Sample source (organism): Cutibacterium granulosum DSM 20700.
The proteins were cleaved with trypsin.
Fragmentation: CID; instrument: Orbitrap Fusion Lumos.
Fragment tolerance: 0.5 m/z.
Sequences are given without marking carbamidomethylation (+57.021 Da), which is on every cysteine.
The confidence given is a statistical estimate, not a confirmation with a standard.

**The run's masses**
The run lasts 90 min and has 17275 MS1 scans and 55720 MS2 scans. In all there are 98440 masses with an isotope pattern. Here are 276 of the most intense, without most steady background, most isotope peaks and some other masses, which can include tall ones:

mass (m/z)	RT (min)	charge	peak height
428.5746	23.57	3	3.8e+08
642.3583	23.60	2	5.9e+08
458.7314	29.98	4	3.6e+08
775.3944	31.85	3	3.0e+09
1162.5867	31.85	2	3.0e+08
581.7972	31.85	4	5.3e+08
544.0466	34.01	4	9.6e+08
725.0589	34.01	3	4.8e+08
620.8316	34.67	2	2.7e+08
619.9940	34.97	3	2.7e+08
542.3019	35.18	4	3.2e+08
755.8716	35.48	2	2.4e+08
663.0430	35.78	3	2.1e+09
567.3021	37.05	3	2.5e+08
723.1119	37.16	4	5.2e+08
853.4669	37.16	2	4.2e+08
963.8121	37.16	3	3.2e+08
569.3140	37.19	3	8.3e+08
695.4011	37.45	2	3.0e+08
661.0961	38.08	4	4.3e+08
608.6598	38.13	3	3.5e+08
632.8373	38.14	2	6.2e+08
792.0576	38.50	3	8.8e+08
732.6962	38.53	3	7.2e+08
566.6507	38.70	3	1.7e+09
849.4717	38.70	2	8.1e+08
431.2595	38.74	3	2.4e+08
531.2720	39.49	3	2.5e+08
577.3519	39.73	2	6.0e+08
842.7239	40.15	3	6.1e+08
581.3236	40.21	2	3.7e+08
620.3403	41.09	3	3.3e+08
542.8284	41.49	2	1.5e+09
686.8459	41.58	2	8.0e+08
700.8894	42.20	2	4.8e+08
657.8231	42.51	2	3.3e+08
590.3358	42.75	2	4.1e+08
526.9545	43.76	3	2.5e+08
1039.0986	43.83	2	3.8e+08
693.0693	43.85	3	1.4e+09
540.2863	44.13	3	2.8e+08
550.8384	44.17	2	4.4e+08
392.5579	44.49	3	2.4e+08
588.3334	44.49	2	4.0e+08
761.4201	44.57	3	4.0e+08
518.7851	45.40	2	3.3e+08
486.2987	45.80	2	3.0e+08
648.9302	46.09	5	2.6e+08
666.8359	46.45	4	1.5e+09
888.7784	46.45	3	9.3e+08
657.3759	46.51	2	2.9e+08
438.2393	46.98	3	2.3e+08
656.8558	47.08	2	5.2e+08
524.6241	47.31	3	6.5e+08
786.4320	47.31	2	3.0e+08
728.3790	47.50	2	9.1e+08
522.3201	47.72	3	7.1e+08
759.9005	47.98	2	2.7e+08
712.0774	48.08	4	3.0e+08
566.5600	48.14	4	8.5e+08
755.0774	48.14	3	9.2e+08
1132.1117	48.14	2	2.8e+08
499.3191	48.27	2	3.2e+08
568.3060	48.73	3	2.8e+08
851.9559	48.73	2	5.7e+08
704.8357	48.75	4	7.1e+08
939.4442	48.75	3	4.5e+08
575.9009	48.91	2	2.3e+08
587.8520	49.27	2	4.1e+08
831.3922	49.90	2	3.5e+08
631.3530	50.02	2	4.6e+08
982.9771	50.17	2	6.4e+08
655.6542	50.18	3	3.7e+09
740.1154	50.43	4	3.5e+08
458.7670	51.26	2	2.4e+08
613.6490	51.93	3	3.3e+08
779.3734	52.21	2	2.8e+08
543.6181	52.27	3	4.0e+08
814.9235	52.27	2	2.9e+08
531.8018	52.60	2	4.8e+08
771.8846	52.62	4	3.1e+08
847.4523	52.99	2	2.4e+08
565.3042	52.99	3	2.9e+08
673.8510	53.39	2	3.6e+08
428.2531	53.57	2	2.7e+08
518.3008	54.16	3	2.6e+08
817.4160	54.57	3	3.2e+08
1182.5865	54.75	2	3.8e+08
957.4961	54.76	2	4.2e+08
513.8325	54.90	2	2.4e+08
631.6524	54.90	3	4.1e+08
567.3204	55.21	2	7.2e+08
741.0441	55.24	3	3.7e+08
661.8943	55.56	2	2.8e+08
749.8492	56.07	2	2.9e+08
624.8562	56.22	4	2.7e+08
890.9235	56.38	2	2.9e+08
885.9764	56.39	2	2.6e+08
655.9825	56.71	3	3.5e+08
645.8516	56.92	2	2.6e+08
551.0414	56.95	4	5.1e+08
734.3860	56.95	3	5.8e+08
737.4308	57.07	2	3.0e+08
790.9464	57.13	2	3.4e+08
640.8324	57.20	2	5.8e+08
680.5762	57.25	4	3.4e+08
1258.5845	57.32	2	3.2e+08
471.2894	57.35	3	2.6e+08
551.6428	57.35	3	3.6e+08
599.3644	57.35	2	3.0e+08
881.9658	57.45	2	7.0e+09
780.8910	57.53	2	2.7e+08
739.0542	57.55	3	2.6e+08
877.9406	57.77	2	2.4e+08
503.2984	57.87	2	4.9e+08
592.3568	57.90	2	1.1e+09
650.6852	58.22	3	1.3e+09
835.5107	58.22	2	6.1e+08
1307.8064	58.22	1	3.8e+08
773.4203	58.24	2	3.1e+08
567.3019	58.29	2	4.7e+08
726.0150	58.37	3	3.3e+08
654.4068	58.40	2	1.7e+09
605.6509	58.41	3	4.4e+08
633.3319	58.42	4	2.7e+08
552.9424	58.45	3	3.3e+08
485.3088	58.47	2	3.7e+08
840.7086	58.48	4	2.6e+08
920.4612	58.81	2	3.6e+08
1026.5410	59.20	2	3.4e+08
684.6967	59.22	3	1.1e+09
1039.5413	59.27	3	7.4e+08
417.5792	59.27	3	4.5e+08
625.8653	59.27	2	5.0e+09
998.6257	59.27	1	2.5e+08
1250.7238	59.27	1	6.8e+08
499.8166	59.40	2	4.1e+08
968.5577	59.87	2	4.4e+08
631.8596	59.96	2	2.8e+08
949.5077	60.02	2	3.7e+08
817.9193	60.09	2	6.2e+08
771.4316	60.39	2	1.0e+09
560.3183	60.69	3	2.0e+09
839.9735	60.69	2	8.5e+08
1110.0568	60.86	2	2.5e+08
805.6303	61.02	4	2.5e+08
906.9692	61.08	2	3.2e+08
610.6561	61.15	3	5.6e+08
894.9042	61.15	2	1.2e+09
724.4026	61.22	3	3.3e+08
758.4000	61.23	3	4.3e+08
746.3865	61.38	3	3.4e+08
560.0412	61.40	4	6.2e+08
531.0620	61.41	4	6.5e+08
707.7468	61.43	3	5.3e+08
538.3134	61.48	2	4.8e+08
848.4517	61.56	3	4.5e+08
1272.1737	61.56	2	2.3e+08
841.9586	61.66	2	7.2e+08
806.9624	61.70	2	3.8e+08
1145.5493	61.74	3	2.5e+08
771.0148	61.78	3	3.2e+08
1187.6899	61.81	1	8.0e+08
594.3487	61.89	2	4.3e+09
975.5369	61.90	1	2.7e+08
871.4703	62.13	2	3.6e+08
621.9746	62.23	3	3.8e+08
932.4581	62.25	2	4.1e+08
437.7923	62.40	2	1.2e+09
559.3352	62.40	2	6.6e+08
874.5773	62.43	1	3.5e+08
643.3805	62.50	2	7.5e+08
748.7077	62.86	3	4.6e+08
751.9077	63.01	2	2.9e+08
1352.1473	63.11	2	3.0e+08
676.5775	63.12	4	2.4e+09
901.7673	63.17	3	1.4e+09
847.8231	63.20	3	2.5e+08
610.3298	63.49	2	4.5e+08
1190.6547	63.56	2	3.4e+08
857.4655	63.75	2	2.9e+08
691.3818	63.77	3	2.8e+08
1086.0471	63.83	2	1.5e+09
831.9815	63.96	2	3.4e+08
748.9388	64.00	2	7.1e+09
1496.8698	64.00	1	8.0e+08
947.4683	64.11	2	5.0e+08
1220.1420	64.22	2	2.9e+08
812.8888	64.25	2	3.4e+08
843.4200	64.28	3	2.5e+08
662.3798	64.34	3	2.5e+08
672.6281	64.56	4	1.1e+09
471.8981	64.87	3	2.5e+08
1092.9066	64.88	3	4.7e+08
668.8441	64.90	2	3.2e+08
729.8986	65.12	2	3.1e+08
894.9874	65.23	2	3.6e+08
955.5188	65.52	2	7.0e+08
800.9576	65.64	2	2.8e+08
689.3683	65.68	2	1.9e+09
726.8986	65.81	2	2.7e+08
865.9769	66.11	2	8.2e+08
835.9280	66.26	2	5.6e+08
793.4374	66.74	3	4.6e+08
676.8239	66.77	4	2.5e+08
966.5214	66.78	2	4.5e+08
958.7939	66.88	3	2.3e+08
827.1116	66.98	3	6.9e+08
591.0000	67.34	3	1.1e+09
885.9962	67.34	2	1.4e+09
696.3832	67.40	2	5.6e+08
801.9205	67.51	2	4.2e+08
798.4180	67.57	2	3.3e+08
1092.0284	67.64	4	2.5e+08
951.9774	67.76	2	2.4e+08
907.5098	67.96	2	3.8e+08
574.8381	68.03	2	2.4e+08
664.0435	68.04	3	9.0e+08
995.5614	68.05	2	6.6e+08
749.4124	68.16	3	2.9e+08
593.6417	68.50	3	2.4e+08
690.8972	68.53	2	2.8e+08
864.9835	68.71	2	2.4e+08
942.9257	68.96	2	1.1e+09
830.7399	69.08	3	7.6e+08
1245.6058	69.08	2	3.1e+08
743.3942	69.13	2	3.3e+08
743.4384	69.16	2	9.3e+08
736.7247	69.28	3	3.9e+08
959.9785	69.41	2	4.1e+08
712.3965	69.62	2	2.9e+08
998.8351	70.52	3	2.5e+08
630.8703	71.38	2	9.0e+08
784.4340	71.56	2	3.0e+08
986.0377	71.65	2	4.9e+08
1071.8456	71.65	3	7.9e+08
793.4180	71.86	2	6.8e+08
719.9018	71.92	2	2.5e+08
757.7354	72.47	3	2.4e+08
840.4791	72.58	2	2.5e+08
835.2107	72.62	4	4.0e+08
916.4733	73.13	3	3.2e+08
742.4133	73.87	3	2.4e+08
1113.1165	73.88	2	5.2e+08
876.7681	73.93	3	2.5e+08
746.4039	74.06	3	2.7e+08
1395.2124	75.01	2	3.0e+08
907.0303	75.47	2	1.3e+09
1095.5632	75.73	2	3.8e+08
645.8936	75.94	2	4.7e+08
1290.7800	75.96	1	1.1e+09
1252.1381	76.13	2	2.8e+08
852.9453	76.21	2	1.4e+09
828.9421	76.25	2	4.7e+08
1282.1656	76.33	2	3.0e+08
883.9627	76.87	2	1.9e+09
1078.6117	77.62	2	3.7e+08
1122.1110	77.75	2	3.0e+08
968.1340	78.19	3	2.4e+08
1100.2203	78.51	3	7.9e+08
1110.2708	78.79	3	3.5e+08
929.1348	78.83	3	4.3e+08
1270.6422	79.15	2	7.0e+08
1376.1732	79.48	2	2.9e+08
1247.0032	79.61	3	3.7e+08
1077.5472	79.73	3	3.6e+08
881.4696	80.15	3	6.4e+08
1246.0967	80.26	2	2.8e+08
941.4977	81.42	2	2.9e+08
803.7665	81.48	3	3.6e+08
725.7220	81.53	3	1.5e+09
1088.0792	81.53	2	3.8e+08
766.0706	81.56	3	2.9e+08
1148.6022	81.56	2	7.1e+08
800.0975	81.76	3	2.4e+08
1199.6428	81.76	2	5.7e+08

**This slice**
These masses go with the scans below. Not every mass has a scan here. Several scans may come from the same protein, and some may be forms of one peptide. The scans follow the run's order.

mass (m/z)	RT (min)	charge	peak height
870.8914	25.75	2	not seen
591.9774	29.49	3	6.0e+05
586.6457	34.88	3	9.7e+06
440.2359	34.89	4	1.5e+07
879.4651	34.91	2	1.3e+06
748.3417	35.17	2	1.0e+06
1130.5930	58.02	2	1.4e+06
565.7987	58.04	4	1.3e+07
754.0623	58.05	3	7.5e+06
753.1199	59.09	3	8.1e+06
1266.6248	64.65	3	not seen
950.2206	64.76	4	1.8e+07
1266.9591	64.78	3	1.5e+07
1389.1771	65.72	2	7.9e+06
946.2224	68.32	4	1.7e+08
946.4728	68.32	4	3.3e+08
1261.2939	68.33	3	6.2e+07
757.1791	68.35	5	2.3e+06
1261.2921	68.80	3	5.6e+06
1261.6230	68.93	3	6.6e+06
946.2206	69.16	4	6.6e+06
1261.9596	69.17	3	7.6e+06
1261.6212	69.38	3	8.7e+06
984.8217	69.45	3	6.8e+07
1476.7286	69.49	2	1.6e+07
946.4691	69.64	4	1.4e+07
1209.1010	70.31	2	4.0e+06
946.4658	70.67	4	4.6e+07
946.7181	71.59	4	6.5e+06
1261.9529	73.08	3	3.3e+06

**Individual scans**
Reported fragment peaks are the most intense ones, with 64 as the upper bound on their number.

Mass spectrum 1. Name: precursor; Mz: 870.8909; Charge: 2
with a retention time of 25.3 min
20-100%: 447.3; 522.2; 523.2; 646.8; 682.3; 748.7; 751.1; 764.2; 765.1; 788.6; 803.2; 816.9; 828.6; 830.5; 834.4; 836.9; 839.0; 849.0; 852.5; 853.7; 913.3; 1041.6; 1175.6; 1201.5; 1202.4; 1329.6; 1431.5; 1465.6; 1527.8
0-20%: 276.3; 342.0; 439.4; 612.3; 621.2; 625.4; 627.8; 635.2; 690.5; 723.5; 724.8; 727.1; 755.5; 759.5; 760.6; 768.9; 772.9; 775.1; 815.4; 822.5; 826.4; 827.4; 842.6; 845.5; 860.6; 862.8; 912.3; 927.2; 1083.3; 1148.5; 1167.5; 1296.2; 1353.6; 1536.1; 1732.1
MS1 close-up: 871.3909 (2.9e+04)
ID: VNPTQCEAM(ox)TM(ox)VATR (firm)
Assigned peaks: y2 (276.3), b5-18 (522.2), b6-18 (682.3), y13(2+) (764.2), p-17(2+) (862.8), y8 (912.3), y9 (1041.6), b10 (1148.5), y10 (1201.5), y10 M+1 (1202.4), y11 (1329.6), b13 (1465.6), y13 (1527.8)

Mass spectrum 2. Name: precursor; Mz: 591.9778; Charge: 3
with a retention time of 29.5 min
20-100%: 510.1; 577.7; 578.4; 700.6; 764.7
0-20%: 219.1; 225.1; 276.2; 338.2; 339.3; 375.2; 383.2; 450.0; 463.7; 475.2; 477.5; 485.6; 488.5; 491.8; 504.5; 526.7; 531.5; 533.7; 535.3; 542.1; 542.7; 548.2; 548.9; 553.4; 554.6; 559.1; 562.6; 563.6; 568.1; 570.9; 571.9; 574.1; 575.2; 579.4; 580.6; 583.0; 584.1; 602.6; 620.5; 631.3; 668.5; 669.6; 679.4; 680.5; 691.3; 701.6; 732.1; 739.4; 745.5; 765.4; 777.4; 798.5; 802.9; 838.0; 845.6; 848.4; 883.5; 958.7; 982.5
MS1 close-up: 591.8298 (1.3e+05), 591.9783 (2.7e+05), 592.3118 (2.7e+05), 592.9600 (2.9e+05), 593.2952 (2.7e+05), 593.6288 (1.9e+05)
ID: VFKPVM(ox)AHACLESIR (firm)
Assigned peaks: a2 (219.1), b8(2+) (463.7), y13(3+) (510.1), y12(2+) or b12(2+) (700.6), y13(2+) (764.7), y6 (777.4), y14(2+) (838.0), y7 (848.4)

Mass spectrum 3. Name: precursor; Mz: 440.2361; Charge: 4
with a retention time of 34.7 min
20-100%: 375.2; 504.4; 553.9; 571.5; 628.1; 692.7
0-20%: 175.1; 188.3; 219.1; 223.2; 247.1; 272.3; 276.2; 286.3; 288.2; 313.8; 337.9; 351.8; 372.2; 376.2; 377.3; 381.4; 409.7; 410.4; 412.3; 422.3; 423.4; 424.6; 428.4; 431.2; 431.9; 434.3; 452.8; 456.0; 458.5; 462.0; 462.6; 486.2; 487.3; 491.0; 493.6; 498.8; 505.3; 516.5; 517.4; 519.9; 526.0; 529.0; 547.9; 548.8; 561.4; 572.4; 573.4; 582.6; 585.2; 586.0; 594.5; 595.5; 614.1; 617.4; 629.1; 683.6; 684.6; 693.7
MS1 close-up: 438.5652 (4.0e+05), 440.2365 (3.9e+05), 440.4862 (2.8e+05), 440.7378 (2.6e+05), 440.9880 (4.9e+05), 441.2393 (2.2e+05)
ID: VFKPVMAHACLESIR (firm)
Assigned peaks: y1 (175.1), a2 (219.1), b2 (247.1), y2 (288.2), y3 or b3 (375.2), y12(3+) or b12(3+) (462.0), y4-18 (486.2), y4 (504.4), y4 M+1 (505.3), y9(2+) (529.0), y14(3+) (553.9), b10(2+) or b5 (571.5), y10(2+) (594.5), y5 (617.4), b11(2+) (628.1), b12-18(2+) or y12-18(2+) (683.6), y12(2+) or b12(2+) (692.7)

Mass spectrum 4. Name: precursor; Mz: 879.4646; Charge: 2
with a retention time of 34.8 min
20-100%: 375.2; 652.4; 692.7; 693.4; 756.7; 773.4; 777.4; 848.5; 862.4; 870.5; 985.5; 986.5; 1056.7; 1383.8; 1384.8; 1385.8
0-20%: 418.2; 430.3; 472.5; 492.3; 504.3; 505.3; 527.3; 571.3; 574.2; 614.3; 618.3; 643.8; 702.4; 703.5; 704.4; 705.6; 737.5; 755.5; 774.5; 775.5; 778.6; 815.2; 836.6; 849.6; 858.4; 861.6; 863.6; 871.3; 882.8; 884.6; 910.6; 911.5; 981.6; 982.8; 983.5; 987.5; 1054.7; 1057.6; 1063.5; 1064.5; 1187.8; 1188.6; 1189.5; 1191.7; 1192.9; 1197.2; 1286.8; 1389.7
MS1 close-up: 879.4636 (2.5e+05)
Relative to scan 2, the neutral mass is about 16.00 Da lighter. The peaks in common include that scan's y6 and y7. Shifted by that mass, divided by the ion's charge: scan 2's y13(2+) to 756.7.
ID: VFKPVMAHACLESIR (firm)
Assigned peaks: y3 or b3 (375.2), y4 (504.3), b5 or b10(2+) (571.3), y11(2+) (643.8), y12(2+) or b12(2+) (692.7), b6 (702.4), b6 M+1 (703.5), b7-18 (755.5), y13(2+) (756.7), b7 (773.4), b7 M+1 (774.5), y6 (777.4), y6 M+1 (778.6), y7 (848.5), y7 M+1 (849.6), p-18(2+) (870.5), b8 (910.6), b9 (981.6), y8 (985.5), y8 M+1 (986.5), y9 (1056.7), y9 M+1 (1057.6), y10 (1187.8), y10 M+1 (1188.6), y11 (1286.8), y12 (1383.8), y12 M+1 (1384.8)

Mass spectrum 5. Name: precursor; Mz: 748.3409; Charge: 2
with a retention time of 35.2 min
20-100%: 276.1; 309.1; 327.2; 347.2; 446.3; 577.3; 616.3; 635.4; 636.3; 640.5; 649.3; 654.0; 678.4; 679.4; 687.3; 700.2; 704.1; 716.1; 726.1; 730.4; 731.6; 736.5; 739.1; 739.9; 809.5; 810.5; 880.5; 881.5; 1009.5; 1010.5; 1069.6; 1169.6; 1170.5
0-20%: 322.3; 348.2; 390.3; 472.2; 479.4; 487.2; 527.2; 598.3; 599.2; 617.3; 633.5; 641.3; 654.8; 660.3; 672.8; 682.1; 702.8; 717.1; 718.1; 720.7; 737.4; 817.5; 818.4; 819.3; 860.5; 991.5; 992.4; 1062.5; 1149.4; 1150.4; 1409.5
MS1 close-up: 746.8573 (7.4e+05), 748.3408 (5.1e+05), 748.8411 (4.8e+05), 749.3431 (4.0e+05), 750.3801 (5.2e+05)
ID: PTQCEAMTMVATR (firm)
Assigned peaks: y2 (276.1), b3-18 (309.1), b3 (327.2), y3 (347.2), y4 (446.3), b4 (487.2), y5 (577.3), b5-18 (598.3), b5 (616.3), b5 M+1 (617.3), y11(2+) (649.3), y6 (678.4), y6 M+1 (679.4), b6 (687.3), p-18(2+) (739.1), y7 (809.5), y7 M+1 (810.5), b7 (818.4), y8 (880.5), y8 M+1 (881.5), y9-18 (991.5), y9 (1009.5), y9 M+1 (1010.5), b10 (1149.4), b10 M+1 (1150.4), y10 (1169.6), y10 M+1 (1170.5)

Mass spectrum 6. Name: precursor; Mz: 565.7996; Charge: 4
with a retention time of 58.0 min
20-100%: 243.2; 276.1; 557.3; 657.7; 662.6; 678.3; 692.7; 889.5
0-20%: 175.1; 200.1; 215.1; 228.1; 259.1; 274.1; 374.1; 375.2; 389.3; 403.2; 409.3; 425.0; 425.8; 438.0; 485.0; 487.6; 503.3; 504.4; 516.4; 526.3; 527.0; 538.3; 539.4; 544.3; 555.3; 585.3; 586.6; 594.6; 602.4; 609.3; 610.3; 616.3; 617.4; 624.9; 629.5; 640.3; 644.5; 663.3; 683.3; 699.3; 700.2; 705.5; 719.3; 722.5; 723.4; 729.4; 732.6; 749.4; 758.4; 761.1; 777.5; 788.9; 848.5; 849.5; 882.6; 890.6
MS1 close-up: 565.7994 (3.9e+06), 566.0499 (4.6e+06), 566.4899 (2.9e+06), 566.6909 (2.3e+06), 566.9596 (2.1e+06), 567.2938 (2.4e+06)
ID: FQLNVFKPVMAHACLESIR (firm)
Assigned peaks: y1 (175.1), b2-17 (259.1), b2 (276.1), y3 (375.2), b4 (503.3), b5-17 or y10-18(2+) (585.3), b5 (602.4), y16(3+) (624.9), b11-18(2+) or b16(3+) (629.5), y17(3+) (662.6), y12(2+) (692.7), b6 (749.4), y6 (777.5), y7 (848.5)

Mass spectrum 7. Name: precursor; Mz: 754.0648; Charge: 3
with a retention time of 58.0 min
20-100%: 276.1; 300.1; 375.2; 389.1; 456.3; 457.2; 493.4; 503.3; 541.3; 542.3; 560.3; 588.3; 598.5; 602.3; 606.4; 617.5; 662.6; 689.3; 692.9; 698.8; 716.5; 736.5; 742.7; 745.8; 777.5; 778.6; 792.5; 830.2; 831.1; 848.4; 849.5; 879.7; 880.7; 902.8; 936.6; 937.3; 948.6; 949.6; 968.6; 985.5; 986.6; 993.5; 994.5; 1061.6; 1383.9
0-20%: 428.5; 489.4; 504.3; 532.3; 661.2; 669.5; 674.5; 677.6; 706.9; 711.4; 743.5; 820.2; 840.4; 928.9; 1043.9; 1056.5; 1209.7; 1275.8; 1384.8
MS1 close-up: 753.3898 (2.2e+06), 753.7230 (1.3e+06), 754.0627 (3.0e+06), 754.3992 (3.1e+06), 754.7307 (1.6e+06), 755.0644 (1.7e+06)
The same neutral mass as scan 6, in a different charge state and at about the same time. Shared peaks include scan 6's b2, b4, b5, y3, y6, y7 and y17(3+).
ID: FQLNVFKPVMAHACLESIR (firm)
Assigned peaks: b2 (276.1), y3 (375.2), b3 (389.1), y8(2+) (493.4), b4 (503.3), y4 (504.3), b5 (602.3), y17(3+) (662.6), b12(2+) (706.9), b13(2+) (742.7), y6 (777.5), y6 M+1 (778.6), y14(2+) (830.2), y7 (848.4), y7 M+1 (849.5), y15(2+) (879.7), y16(2+) (936.6), y8 (985.5), y8 M+1 (986.6), y17(2+) (993.5), b18(2+) (1043.9), y9 (1056.5), b11 (1275.8)

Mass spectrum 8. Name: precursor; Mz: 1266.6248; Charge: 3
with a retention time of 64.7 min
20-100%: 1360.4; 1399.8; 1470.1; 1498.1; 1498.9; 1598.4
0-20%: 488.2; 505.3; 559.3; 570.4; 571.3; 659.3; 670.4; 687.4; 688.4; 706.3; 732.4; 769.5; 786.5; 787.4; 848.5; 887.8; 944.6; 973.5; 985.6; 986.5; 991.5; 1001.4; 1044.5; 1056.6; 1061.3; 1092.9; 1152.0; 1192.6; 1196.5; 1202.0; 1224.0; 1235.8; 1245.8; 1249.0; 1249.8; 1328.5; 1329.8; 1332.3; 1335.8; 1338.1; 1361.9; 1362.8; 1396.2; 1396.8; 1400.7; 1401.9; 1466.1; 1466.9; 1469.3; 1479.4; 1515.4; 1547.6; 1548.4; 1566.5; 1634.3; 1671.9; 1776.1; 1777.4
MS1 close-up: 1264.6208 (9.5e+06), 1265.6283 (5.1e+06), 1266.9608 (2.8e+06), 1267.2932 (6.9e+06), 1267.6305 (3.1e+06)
Against scan 7, the neutral mass is about 1537.68 Da heavier. Shared peaks include scan 7's y7, y8 and y9.
ID: VFGNDATVGFAGSQGNFQLNVFKPVM(ox)AHACLESIR (good)
Assigned peaks: b7-18 (687.4), b8-18 (786.5), b8-17 (787.4), y7 (848.5), y15(2+) (887.8), y16(2+) (944.6), y8 (985.6), y8 M+1 (986.5), b10-17 (991.5), y17(2+) (1001.4), y9 (1056.6), b24(2+) (1249.0), y24(2+) (1360.4), b26-18(2+) (1362.8), y25(2+) (1396.2), y12 (1399.8), y12 M+1 (1400.7), y26(2+) (1469.3), y27(2+) (1498.1), y28(2+) (1547.6)

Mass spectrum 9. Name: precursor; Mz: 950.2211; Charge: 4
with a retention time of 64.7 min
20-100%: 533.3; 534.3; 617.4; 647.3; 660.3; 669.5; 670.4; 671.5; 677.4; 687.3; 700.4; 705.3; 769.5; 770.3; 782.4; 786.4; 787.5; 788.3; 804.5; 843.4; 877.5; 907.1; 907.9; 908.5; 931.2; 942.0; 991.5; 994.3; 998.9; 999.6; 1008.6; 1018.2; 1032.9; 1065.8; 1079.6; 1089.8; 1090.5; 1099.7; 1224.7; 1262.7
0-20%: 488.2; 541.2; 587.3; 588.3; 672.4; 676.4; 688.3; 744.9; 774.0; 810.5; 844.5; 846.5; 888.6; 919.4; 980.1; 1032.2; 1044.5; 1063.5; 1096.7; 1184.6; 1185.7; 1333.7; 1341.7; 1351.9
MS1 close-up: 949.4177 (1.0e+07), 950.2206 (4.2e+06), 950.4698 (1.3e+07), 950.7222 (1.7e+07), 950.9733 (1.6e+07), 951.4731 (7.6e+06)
ID: VFGNDATVGFAGSQGNFQLNVFKPVM(ox)AHACLESIR (good)
Assigned peaks: b5 (533.3), b6-17 (587.3), y5 (617.4), a7 (677.4), y12(2+) (700.4), b7 (705.3), b8-18 (786.4), b8 (804.5), b9-18 (843.4), y25(3+) (931.2), b10-17 (991.5), y27(3+) (998.9), b10 (1008.6), y28(3+) (1032.2), b11 (1079.6)

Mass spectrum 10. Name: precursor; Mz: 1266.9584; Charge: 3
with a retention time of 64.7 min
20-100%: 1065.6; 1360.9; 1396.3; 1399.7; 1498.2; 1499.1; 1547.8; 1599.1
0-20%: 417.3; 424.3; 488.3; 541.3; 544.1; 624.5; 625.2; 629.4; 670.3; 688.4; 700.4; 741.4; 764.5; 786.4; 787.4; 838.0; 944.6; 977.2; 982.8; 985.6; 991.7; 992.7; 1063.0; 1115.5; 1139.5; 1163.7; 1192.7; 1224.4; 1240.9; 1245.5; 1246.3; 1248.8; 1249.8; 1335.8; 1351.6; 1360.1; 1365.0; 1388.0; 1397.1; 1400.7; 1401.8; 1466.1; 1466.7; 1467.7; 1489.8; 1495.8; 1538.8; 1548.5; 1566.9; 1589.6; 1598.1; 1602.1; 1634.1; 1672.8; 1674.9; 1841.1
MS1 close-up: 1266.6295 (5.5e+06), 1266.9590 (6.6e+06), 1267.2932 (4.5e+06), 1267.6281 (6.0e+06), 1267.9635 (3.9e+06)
ID: VFGNDATVGFAGSQGNFQ(deam)LNVFKPVM(ox)AHACLESIR (tentative); alternatively VFGNDATVGFAGSQGNFQLN(deam)VFKPVM(ox)AHACLESIR (speculative); alternatively VFGNDATVGFAGSQGN(deam)FQLNVFKPVM(ox)AHACLESIR (speculative)
Localization is not certain.
Assigned peaks under the best match: b7-17 (688.4), y12(2+) (700.4), y13(2+) (764.5), b8-18 (786.4), b8-17 (787.4), y14(2+) (838.0), y16(2+) (944.6), y8 (985.6), b21(2+) (1063.0), y18(2+) (1065.6), y19(2+) (1139.5), b14 (1351.6), y24(2+) (1360.9), y25(2+) (1396.3), y12 (1399.7), y12 M+1 (1400.7), y27(2+) (1498.2), y28-18(2+) (1538.8), y28(2+) (1547.8), y29(2+) (1598.1), y30(2+) (1634.1), y14 (1674.9)

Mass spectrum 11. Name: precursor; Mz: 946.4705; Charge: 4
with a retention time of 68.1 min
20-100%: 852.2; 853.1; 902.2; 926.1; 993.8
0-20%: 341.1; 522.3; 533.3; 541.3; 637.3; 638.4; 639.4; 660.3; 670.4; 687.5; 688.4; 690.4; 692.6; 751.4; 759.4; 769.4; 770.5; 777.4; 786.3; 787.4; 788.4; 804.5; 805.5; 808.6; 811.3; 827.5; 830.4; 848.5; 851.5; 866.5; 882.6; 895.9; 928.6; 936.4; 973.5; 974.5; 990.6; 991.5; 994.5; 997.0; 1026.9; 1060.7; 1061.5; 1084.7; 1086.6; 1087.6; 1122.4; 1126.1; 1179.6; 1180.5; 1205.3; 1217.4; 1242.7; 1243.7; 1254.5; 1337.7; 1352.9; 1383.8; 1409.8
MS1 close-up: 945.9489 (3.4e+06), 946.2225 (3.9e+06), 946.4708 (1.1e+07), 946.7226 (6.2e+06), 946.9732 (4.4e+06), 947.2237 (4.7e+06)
ID: VFGNDATVGFAGSQGNFQLNVFKPVMAHACLESIR selected as M+1 (tentative); alternatively VFGNDATVGFAGSQGNFQLN(deam)VFKPVMAHACLESIR (speculative); alternatively VFGNDATVGFAGSQGN(deam)FQLNVFKPVMAHACLESIR (speculative); alternatively VFGNDATVGFAGSQGNFQ(deam)LNVFKPVMAHACLESIR (speculative)
Assigned peaks under the best match: b5 (533.3), y12(2+) (692.6), y6-18 (759.4), y6 (777.4), b8-18 or y20-18(3+) (786.3), b8-17 (787.4), b8-17 M+1 (788.4), b8 (804.5), b8 M+1 (805.5), y7-18 or y14(2+) (830.4), y7 (848.5), y24(3+) (902.2), b10-18 (990.6), b10-17 (991.5), y28(3+) (1026.9), y33(3+) (1179.6), y12 (1383.8)

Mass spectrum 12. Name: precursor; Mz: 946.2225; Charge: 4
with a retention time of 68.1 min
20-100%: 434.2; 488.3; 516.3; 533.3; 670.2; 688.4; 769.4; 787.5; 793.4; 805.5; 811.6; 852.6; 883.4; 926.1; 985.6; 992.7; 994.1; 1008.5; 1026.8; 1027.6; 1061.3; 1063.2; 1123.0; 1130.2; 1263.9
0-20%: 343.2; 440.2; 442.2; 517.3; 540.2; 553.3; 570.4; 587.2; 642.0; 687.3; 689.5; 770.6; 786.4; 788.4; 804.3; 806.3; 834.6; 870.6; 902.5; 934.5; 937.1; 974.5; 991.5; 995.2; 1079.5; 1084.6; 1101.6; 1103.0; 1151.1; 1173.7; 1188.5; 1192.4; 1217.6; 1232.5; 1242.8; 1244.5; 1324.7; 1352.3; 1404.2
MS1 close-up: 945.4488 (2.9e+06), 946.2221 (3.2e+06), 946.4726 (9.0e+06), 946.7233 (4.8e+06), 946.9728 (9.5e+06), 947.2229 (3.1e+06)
Compared with scan 9, the neutral mass is about 15.99 Da lighter. Shared peaks include that scan's b5, b8, b10 and b11. Moved by the same mass, divided by the ion's charge: that scan's y28(3+) to 1026.8.
ID: VFGNDATVGFAGSQGNFQLNVFKPVMAHACLESIR (good)
Assigned peaks: b5-17 (516.3), b5 (533.3), b6-17 (587.2), b7-18 (687.3), b7-17 (688.4), b8-18 or y20-18(3+) (786.4), b8-17 (787.5), b8-17 M+1 (788.4), b8 (804.3), y8 (985.6), b10-17 (991.5), b10 (1008.5), y28(3+) (1026.8), b11 (1079.5), y24(2+) (1352.3)

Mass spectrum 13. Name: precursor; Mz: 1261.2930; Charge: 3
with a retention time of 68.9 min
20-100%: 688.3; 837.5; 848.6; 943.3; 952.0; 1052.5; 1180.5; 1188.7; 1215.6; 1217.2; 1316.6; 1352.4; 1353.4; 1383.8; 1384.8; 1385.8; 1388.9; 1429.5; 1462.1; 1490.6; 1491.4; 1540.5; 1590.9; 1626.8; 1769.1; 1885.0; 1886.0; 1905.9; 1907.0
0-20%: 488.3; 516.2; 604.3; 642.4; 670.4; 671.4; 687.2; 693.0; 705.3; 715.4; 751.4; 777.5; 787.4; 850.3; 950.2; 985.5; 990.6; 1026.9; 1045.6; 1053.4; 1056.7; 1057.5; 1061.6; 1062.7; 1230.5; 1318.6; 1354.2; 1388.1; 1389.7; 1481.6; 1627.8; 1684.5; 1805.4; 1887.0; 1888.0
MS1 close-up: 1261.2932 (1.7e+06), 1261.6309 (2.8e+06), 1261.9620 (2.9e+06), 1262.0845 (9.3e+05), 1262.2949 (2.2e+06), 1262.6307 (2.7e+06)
The same neutral mass as scan 12, in a different charge state. Shared peaks include scan 12's y8, y24(2+) and y28(3+).
ID: VFGNDATVGFAGSQGNFQLNVFKPVMAHACLESIR (good)
Assigned peaks: b5-17 (516.2), b6 (604.3), b7-18 (687.2), b7-17 (688.3), b7 (705.3), y6 (777.5), b8-17 (787.4), y7 (848.6), y8 (985.5), b10-18 (990.6), y28(3+) (1026.9), y9 (1056.7), b11-18 (1061.6), y24(2+) (1352.4), y12 (1383.8), y12 M+1 (1384.8), y25(2+) (1388.1)

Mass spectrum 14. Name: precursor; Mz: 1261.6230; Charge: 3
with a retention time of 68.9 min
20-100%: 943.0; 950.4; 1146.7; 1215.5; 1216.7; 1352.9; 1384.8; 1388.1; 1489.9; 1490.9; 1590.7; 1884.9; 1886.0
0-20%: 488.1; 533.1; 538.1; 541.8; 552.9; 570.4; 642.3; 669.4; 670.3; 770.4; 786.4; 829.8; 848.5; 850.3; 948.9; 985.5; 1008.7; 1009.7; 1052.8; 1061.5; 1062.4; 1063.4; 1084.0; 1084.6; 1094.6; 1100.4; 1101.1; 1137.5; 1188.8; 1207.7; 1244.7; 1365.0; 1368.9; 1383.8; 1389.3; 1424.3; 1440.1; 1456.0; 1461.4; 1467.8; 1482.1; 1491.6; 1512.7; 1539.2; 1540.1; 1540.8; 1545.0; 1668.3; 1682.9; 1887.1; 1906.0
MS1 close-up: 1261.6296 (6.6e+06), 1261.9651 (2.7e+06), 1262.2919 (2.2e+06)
ID: VFGNDATVGFAGSQGNFQLN(deam)VFKPVMAHACLESIR (speculative); alternatively VFGNDATVGFAGSQGN(deam)FQLNVFKPVMAHACLESIR (speculative); alternatively VFGNDATVGFAGSQGNFQ(deam)LNVFKPVMAHACLESIR (speculative)
Localization is not certain.
Assigned peaks under the best match: b5 (533.1), b8-18 (786.4), y7 (848.5), y8 (985.5), b10 (1008.7), b11-18 (1061.5), b21(2+) (1063.4), y30(3+) (1084.6), y21(2+) (1216.7), y24(2+) (1352.9), y12 (1383.8), y25(2+) (1388.1), y27(2+) (1489.9), y29(2+) (1590.7)

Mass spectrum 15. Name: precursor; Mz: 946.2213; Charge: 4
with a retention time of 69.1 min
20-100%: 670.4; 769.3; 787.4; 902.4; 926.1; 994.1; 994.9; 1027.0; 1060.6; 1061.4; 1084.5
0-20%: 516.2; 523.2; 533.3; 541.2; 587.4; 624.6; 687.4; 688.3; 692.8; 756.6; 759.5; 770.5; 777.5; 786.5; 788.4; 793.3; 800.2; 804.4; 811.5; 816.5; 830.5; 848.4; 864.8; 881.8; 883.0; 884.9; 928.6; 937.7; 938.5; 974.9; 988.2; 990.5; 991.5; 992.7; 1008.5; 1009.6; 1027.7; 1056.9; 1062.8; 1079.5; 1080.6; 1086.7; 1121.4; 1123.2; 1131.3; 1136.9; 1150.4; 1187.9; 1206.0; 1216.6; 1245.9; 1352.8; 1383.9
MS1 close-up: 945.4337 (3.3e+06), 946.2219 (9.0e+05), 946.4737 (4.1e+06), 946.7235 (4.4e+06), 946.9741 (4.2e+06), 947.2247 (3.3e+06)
The same neutral mass as scan 13, at another charge and at about the same time. The peaks in common include that scan's y6, y7 and y12.
ID: VFGNDATVGFAGSQGNFQLNVFKPVMAHACLESIR (firm)
Assigned peaks: b5-17 (516.2), b5 (533.3), b6-17 (587.4), b7-18 (687.4), y13(2+) (756.6), y6-18 (759.5), y6 (777.5), b8-17 (787.4), b8-17 M+1 (788.4), b8 (804.4), y21(3+) (811.5), y7 (848.4), y23(3+) (883.0), y26(3+) (974.9), b10-18 (990.5), b10-17 (991.5), b10 (1008.5), b21(2+) (1062.8), b11 (1079.5), b11 M+1 (1080.6), y20(2+) (1187.9), y12 (1383.9)

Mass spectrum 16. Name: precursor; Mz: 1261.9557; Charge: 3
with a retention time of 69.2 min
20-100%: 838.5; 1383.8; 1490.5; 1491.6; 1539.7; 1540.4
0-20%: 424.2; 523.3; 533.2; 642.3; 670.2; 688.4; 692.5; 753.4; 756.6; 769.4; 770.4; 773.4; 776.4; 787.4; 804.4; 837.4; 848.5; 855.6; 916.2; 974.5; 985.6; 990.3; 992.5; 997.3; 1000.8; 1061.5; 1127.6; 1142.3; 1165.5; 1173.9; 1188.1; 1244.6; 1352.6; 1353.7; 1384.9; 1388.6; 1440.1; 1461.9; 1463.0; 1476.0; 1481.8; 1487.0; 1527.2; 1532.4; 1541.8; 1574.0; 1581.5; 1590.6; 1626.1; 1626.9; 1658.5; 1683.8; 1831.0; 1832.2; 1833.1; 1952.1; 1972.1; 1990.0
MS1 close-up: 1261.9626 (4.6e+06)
ID: VFGNDATVGFAGSQGNFQLN(deam)VFKPVMAHACLESIR selected as M+1 (fair); alternatively VFGNDATVGFAGSQ(deam)GNFQLN(deam)VFKPVMAHACLESIR (speculative)
Assigned peaks under the best match: b5 (533.2), b7-17 (688.4), y12(2+) (692.5), y13(2+) (756.6), a8 (776.4), b8-17 (787.4), b8 (804.4), y7 (848.5), y8 (985.6), b11-18 (1061.5), b22-18(2+) (1127.6), y20(2+) (1188.1), y24(2+) (1352.6), y12 (1383.8), y12 M+1 (1384.9), y25(2+) (1388.6), y26(2+) (1461.9), y27(2+) (1490.5), y28(2+) (1539.7), y29-18(2+) (1581.5), y29(2+) (1590.6), y30(2+) (1626.1), y31(2+) (1683.8)

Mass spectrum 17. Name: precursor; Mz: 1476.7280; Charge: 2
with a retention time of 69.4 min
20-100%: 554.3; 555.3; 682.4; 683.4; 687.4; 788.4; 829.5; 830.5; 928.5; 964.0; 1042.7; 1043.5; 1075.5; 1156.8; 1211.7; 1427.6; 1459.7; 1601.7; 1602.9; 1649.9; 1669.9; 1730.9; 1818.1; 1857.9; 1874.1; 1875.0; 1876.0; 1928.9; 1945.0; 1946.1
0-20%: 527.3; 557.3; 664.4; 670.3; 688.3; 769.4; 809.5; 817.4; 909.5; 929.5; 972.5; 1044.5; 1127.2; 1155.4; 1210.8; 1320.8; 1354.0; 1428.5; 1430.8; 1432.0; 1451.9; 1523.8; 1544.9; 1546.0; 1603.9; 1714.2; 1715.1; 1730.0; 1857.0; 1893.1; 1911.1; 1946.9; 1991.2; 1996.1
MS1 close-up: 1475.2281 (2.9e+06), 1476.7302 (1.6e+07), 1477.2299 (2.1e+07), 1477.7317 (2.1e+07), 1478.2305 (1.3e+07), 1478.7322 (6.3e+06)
ID: VFGNDATVGFAGSQGNFQLNVFKPVMAH (firm)
Assigned peaks: y5 (554.3), y5 M+1 (555.3), y6-18 (664.4), y6 (682.4), b7-18 (687.4), y7 (829.5), y7 M+1 (830.5), y8 (928.5), y8 M+1 (929.5), y18-18(2+) (964.0), y9 (1042.7), y9 M+1 (1043.5), y23(2+) (1210.8), y26(2+) (1354.0), y12 (1430.8), y12 M+1 (1432.0), y13 (1544.9), y14 (1601.7), y14 M+1 (1602.9), b17 (1669.9), y15 (1730.0), y17-17 (1857.0), y17 (1874.1), b19 (1911.1), y18 (1945.0), y18 M+1 (1946.1)

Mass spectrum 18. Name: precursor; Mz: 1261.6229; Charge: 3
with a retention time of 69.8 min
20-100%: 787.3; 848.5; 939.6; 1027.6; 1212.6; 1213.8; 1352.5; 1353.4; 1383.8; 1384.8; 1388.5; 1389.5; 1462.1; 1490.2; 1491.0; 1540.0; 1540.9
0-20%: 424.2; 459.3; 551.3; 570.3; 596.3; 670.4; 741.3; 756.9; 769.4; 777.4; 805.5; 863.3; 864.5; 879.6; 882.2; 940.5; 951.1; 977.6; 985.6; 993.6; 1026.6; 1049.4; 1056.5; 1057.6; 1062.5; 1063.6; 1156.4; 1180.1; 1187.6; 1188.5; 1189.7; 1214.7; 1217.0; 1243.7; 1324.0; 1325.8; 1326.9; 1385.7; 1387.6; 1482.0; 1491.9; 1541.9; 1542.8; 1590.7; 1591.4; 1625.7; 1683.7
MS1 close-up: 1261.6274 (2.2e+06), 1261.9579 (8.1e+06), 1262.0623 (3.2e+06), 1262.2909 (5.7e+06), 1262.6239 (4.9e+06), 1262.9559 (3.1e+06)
Against scan 13, the neutral mass is about 0.99 Da heavier. Recurring here: scan 13's y6, y7, y8, y9, y12, y24(2+) and y25(2+).
ID: VFGNDATVGFAGSQGNFQLN(deam)VFKPVMAHACLESIR (fair); alternatively VFGNDATVGFAGSQGNFQ(deam)LNVFKPVMAHACLESIR (speculative)
Localization is not certain.
Assigned peaks under the best match: y6 (777.4), b8-17 (787.3), y7 (848.5), y15(2+) (879.6), y8 (985.6), y17(2+) (993.6), y9 (1056.5), b11-17 (1062.5), b11-17 M+1 (1063.6), y10 (1187.6), y10 M+1 (1188.5), y21(2+) (1217.0), y24(2+) (1352.5), y12 (1383.8), y12 M+1 (1384.8), y25(2+) (1388.5), y26(2+) (1462.1), y27(2+) (1490.2), y28(2+) (1540.0), y29(2+) (1590.7), y30(2+) (1625.7), y31(2+) (1683.7)

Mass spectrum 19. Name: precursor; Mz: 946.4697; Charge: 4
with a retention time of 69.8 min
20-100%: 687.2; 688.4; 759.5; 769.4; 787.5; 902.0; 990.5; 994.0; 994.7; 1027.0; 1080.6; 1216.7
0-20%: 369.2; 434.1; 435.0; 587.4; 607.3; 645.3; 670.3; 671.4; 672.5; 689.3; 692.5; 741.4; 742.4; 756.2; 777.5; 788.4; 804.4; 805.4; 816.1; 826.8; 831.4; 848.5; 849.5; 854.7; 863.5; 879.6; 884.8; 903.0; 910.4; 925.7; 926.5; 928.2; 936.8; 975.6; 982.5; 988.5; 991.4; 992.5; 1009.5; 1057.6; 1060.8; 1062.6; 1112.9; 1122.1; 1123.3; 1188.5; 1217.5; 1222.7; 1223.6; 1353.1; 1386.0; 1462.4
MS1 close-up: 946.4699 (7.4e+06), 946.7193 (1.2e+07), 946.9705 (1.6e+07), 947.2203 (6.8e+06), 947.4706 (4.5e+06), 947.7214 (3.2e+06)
ID: VFGNDATVGFAGSQGNFQLN(deam)VFKPVMAHACLESIR (tentative); alternatively VFGNDATVGFAGSQGNFQ(deam)LNVFKPVMAHACLESIR (speculative); alternatively VFGN(deam)DATVGFAGSQGNFQLNVFKPVMAHACLESIR (speculative); alternatively VFGNDATVGFAGSQGN(deam)FQLNVFKPVMAHACLESIR (speculative)
Localization is not certain.
Assigned peaks under the best match: y12(2+) (692.5), y6 (777.5), b8-17 (787.5), b8-17 M+1 (788.4), b8 (804.4), y7-17 (831.4), y7 (848.5), y15(2+) (879.6), y24(3+) (902.0), b10-18 (990.5), b10-18 M+1 (991.4), y28(3+) (1027.0), y18(2+) (1057.6), y29(3+) (1060.8), y20(2+) (1188.5), y21(2+) (1216.7), b13 (1223.6), y24(2+) (1353.1)

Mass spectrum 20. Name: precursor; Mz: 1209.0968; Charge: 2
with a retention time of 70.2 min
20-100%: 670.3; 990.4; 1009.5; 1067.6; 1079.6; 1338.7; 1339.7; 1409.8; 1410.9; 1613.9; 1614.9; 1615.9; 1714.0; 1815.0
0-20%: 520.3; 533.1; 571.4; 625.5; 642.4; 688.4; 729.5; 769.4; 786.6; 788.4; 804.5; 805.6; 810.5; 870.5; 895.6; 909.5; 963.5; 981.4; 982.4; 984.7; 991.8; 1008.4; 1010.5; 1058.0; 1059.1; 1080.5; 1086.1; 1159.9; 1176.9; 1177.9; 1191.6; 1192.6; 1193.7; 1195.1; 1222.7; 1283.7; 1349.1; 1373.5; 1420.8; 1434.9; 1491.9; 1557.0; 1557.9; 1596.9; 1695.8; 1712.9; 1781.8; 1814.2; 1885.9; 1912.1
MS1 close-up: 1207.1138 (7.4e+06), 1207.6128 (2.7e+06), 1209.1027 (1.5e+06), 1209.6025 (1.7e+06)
Against scan 17, this peptide measures about 535.26 Da lighter. Moved by the same mass, divided by the ion's charge: that scan's y12 to 895.6 (y7 here), y13 to 1009.5 (y8 here), y17 to 1338.7 (y12 here), y18 to 1409.8 (y13 here), y26(2+) to 1086.1 (y21(2+) here).
ID: VFGNDATVGFAGSQGNFQLNVFK (firm)
Assigned peaks: b7-17 (688.4), b8 (804.5), y7 (895.6), b10 (1008.4), y8 (1009.5), y8 M+1 (1010.5), b11 (1079.6), b11 M+1 (1080.5), y21(2+) (1086.1), y22(2+) (1159.9), y12 (1338.7), y13 (1409.8), y13 M+1 (1410.9), y14 (1557.0), y14 M+1 (1557.9), y15-17 (1596.9), y15 (1613.9), y16 (1712.9)

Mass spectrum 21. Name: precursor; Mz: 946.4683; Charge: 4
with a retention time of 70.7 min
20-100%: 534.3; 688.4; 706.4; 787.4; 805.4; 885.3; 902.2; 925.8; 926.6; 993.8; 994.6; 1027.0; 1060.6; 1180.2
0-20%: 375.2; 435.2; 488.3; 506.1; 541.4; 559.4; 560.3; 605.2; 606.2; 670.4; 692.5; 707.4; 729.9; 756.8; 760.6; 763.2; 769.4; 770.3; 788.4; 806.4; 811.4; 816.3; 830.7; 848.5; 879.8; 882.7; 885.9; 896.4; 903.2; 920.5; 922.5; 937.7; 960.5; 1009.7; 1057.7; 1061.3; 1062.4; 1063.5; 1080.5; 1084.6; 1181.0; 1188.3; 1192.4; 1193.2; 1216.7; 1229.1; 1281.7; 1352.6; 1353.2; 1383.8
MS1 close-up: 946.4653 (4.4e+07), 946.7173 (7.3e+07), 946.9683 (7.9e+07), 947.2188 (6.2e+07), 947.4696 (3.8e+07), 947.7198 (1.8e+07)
ID: VFGN(deam)DATVGFAGSQGNFQLNVFKPVMAHACLESIR (tentative)
Assigned peaks: y3 (375.2), b5 (534.3), b6 (605.2), b7-18 (688.4), y12(2+) (692.5), b7 (706.4), b7 M+1 (707.4), b8-18 (787.4), b8 (805.4), b8 M+1 (806.4), y21(3+) (811.4), y7 (848.5), y15(2+) (879.8), y24(3+) (902.2), y25(3+) (925.8), y28(3+) (1027.0), y29(3+) (1060.6), b11 (1080.5), y24(2+) or b14 (1352.6), y12 (1383.8)

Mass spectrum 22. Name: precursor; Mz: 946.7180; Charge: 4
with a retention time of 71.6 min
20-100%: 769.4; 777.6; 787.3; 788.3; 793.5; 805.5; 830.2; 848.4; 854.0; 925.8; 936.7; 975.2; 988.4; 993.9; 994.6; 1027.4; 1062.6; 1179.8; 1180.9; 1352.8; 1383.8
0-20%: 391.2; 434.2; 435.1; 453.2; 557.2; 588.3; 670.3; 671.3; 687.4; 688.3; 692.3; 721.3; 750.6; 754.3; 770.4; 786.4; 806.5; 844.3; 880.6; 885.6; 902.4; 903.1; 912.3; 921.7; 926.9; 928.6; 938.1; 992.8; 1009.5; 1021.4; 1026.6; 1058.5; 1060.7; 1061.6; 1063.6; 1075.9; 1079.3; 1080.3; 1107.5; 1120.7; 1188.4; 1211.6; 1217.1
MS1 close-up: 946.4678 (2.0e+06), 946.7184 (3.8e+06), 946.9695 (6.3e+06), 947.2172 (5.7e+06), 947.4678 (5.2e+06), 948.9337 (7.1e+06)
ID: VFGN(deam)DATVGFAGSQGNFQLNVFKPVMAHACLESIR selected as M+1 (speculative); alternatively VFGNDATVGFAGSQGN(deam)FQLNVFKPVMAHACLESIR selected as M+1 (speculative); alternatively VFGNDATVGFAGSQGN(deam)FQLN(deam)VFKPVMAHACLESIR (speculative); alternatively VFGNDATVGFAGSQGNFQ(deam)LN(deam)VFKPVMAHACLESIR (speculative)
Assigned peaks under the best match: b6-17 (588.3), b7-18 (688.3), y6 (777.6), b8 (805.5), b8 M+1 (806.5), y14(2+) (830.2), y7 (848.4), y25(3+) (925.8), y16(2+) (936.7), b10 (1009.5), b11-18 (1062.6), b11-18 M+1 (1063.6), b12-17 (1120.7), b14 (1352.8), y12 (1383.8)

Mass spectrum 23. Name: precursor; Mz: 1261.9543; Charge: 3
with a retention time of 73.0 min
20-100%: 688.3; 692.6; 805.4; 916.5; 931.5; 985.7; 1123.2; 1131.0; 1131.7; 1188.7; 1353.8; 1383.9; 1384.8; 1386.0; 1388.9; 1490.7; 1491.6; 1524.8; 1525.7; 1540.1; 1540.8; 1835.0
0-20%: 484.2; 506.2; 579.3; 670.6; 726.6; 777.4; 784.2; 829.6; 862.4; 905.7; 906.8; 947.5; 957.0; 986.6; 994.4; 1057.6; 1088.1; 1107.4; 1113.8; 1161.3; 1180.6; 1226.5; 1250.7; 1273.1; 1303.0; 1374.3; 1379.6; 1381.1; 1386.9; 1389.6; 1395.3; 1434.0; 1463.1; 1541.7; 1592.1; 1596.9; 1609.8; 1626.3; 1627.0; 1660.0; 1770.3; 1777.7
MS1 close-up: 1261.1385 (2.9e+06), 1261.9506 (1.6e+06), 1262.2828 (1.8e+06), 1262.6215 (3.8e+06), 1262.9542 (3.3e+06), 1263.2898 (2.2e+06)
ID: VFGNDATVGFAGSQGN(deam)FQLN(deam)VFKPVMAHACLESIR (tentative); alternatively VFGNDATVGFAGSQGN(deam)FQ(deam)LNVFKPVMAHACLESIR (speculative)
Localization is not certain.
Assigned peaks under the best match: b7-17 (688.3), y12(2+) (692.6), y6 (777.4), b19-18(2+) (947.5), y8 (985.7), y8 M+1 (986.6), y27(3+) (994.4), y18(2+) (1057.6), y31(3+) (1123.2), y19(2+) (1131.0), y20(2+) (1188.7), y12 (1383.9), y12 M+1 (1384.8), y25(2+) (1388.9), y27(2+) (1490.7), y28(2+) (1540.1), y30(2+) (1626.3)

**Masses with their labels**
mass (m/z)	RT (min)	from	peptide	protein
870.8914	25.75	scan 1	VNPTQCEAM(ox)TM(ox)VATR	fumC
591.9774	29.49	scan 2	VFKPVM(ox)AHACLESIR	fumC
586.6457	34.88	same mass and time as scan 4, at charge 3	VFKPVMAHACLESIR	fumC
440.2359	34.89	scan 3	VFKPVMAHACLESIR	fumC
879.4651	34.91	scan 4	VFKPVMAHACLESIR	fumC
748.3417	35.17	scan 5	PTQCEAMTMVATR	fumC
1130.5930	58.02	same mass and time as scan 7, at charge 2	FQLNVFKPVMAHACLESIR	fumC
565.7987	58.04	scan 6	FQLNVFKPVMAHACLESIR	fumC
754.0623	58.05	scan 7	FQLNVFKPVMAHACLESIR	fumC
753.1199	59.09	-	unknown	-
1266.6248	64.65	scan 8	VFGNDATVGFAGSQGNFQLNVFKPVM(ox)AHACLESIR	fumC
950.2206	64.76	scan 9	VFGNDATVGFAGSQGNFQLNVFKPVM(ox)AHACLESIR	fumC
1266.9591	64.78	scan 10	VFGNDATVGFAGSQGNFQ(deam)LNVFKPVM(ox)AHACLESIR (site uncertain)	fumC
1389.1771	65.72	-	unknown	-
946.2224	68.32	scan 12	VFGNDATVGFAGSQGNFQLNVFKPVMAHACLESIR	fumC
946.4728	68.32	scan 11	VFGNDATVGFAGSQGNFQLNVFKPVMAHACLESIR selected as M+1 (only a guess)	fumC, if the peptide is right
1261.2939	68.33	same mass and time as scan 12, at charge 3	VFGNDATVGFAGSQGNFQLNVFKPVMAHACLESIR	fumC
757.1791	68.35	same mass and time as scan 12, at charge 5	VFGNDATVGFAGSQGNFQLNVFKPVMAHACLESIR	fumC
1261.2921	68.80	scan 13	VFGNDATVGFAGSQGNFQLNVFKPVMAHACLESIR	fumC
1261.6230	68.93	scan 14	VFGNDATVGFAGSQGNFQLN(deam)VFKPVMAHACLESIR (only a guess)	fumC, if the peptide is right
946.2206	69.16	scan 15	VFGNDATVGFAGSQGNFQLNVFKPVMAHACLESIR	fumC
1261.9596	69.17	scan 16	VFGNDATVGFAGSQGNFQLN(deam)VFKPVMAHACLESIR selected as M+1 (uncertain)	fumC, if the peptide is right
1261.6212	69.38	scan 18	VFGNDATVGFAGSQGNFQLN(deam)VFKPVMAHACLESIR (site uncertain)	fumC
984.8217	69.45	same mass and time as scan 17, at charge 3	VFGNDATVGFAGSQGNFQLNVFKPVMAH	fumC
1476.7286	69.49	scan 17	VFGNDATVGFAGSQGNFQLNVFKPVMAH	fumC
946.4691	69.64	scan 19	VFGNDATVGFAGSQGNFQLN(deam)VFKPVMAHACLESIR (only a guess)	fumC, if the peptide is right
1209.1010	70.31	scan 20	VFGNDATVGFAGSQGNFQLNVFK	fumC
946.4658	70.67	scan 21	VFGN(deam)DATVGFAGSQGNFQLNVFKPVMAHACLESIR (only a guess)	fumC, if the peptide is right
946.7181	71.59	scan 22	VFGN(deam)DATVGFAGSQGNFQLNVFKPVMAHACLESIR selected as M+1 (only a guess)	fumC, if the peptide is right
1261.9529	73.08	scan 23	VFGNDATVGFAGSQGN(deam)FQLN(deam)VFKPVMAHACLESIR (only a guess)	fumC, if the peptide is right

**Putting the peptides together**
- Scans 1, 2, 3, 4, 5, 6, 7, 8, 9, 10, 12, 13, 15, 17, 18 and 20: 7 peptides of Fumarate hydratase class II (fumC, A0A9X5LTD8). These scans cover residues 327-376 of its 469 residues. Scans 11, 14, 16, 19, 21, 22 and 23 may belong here too.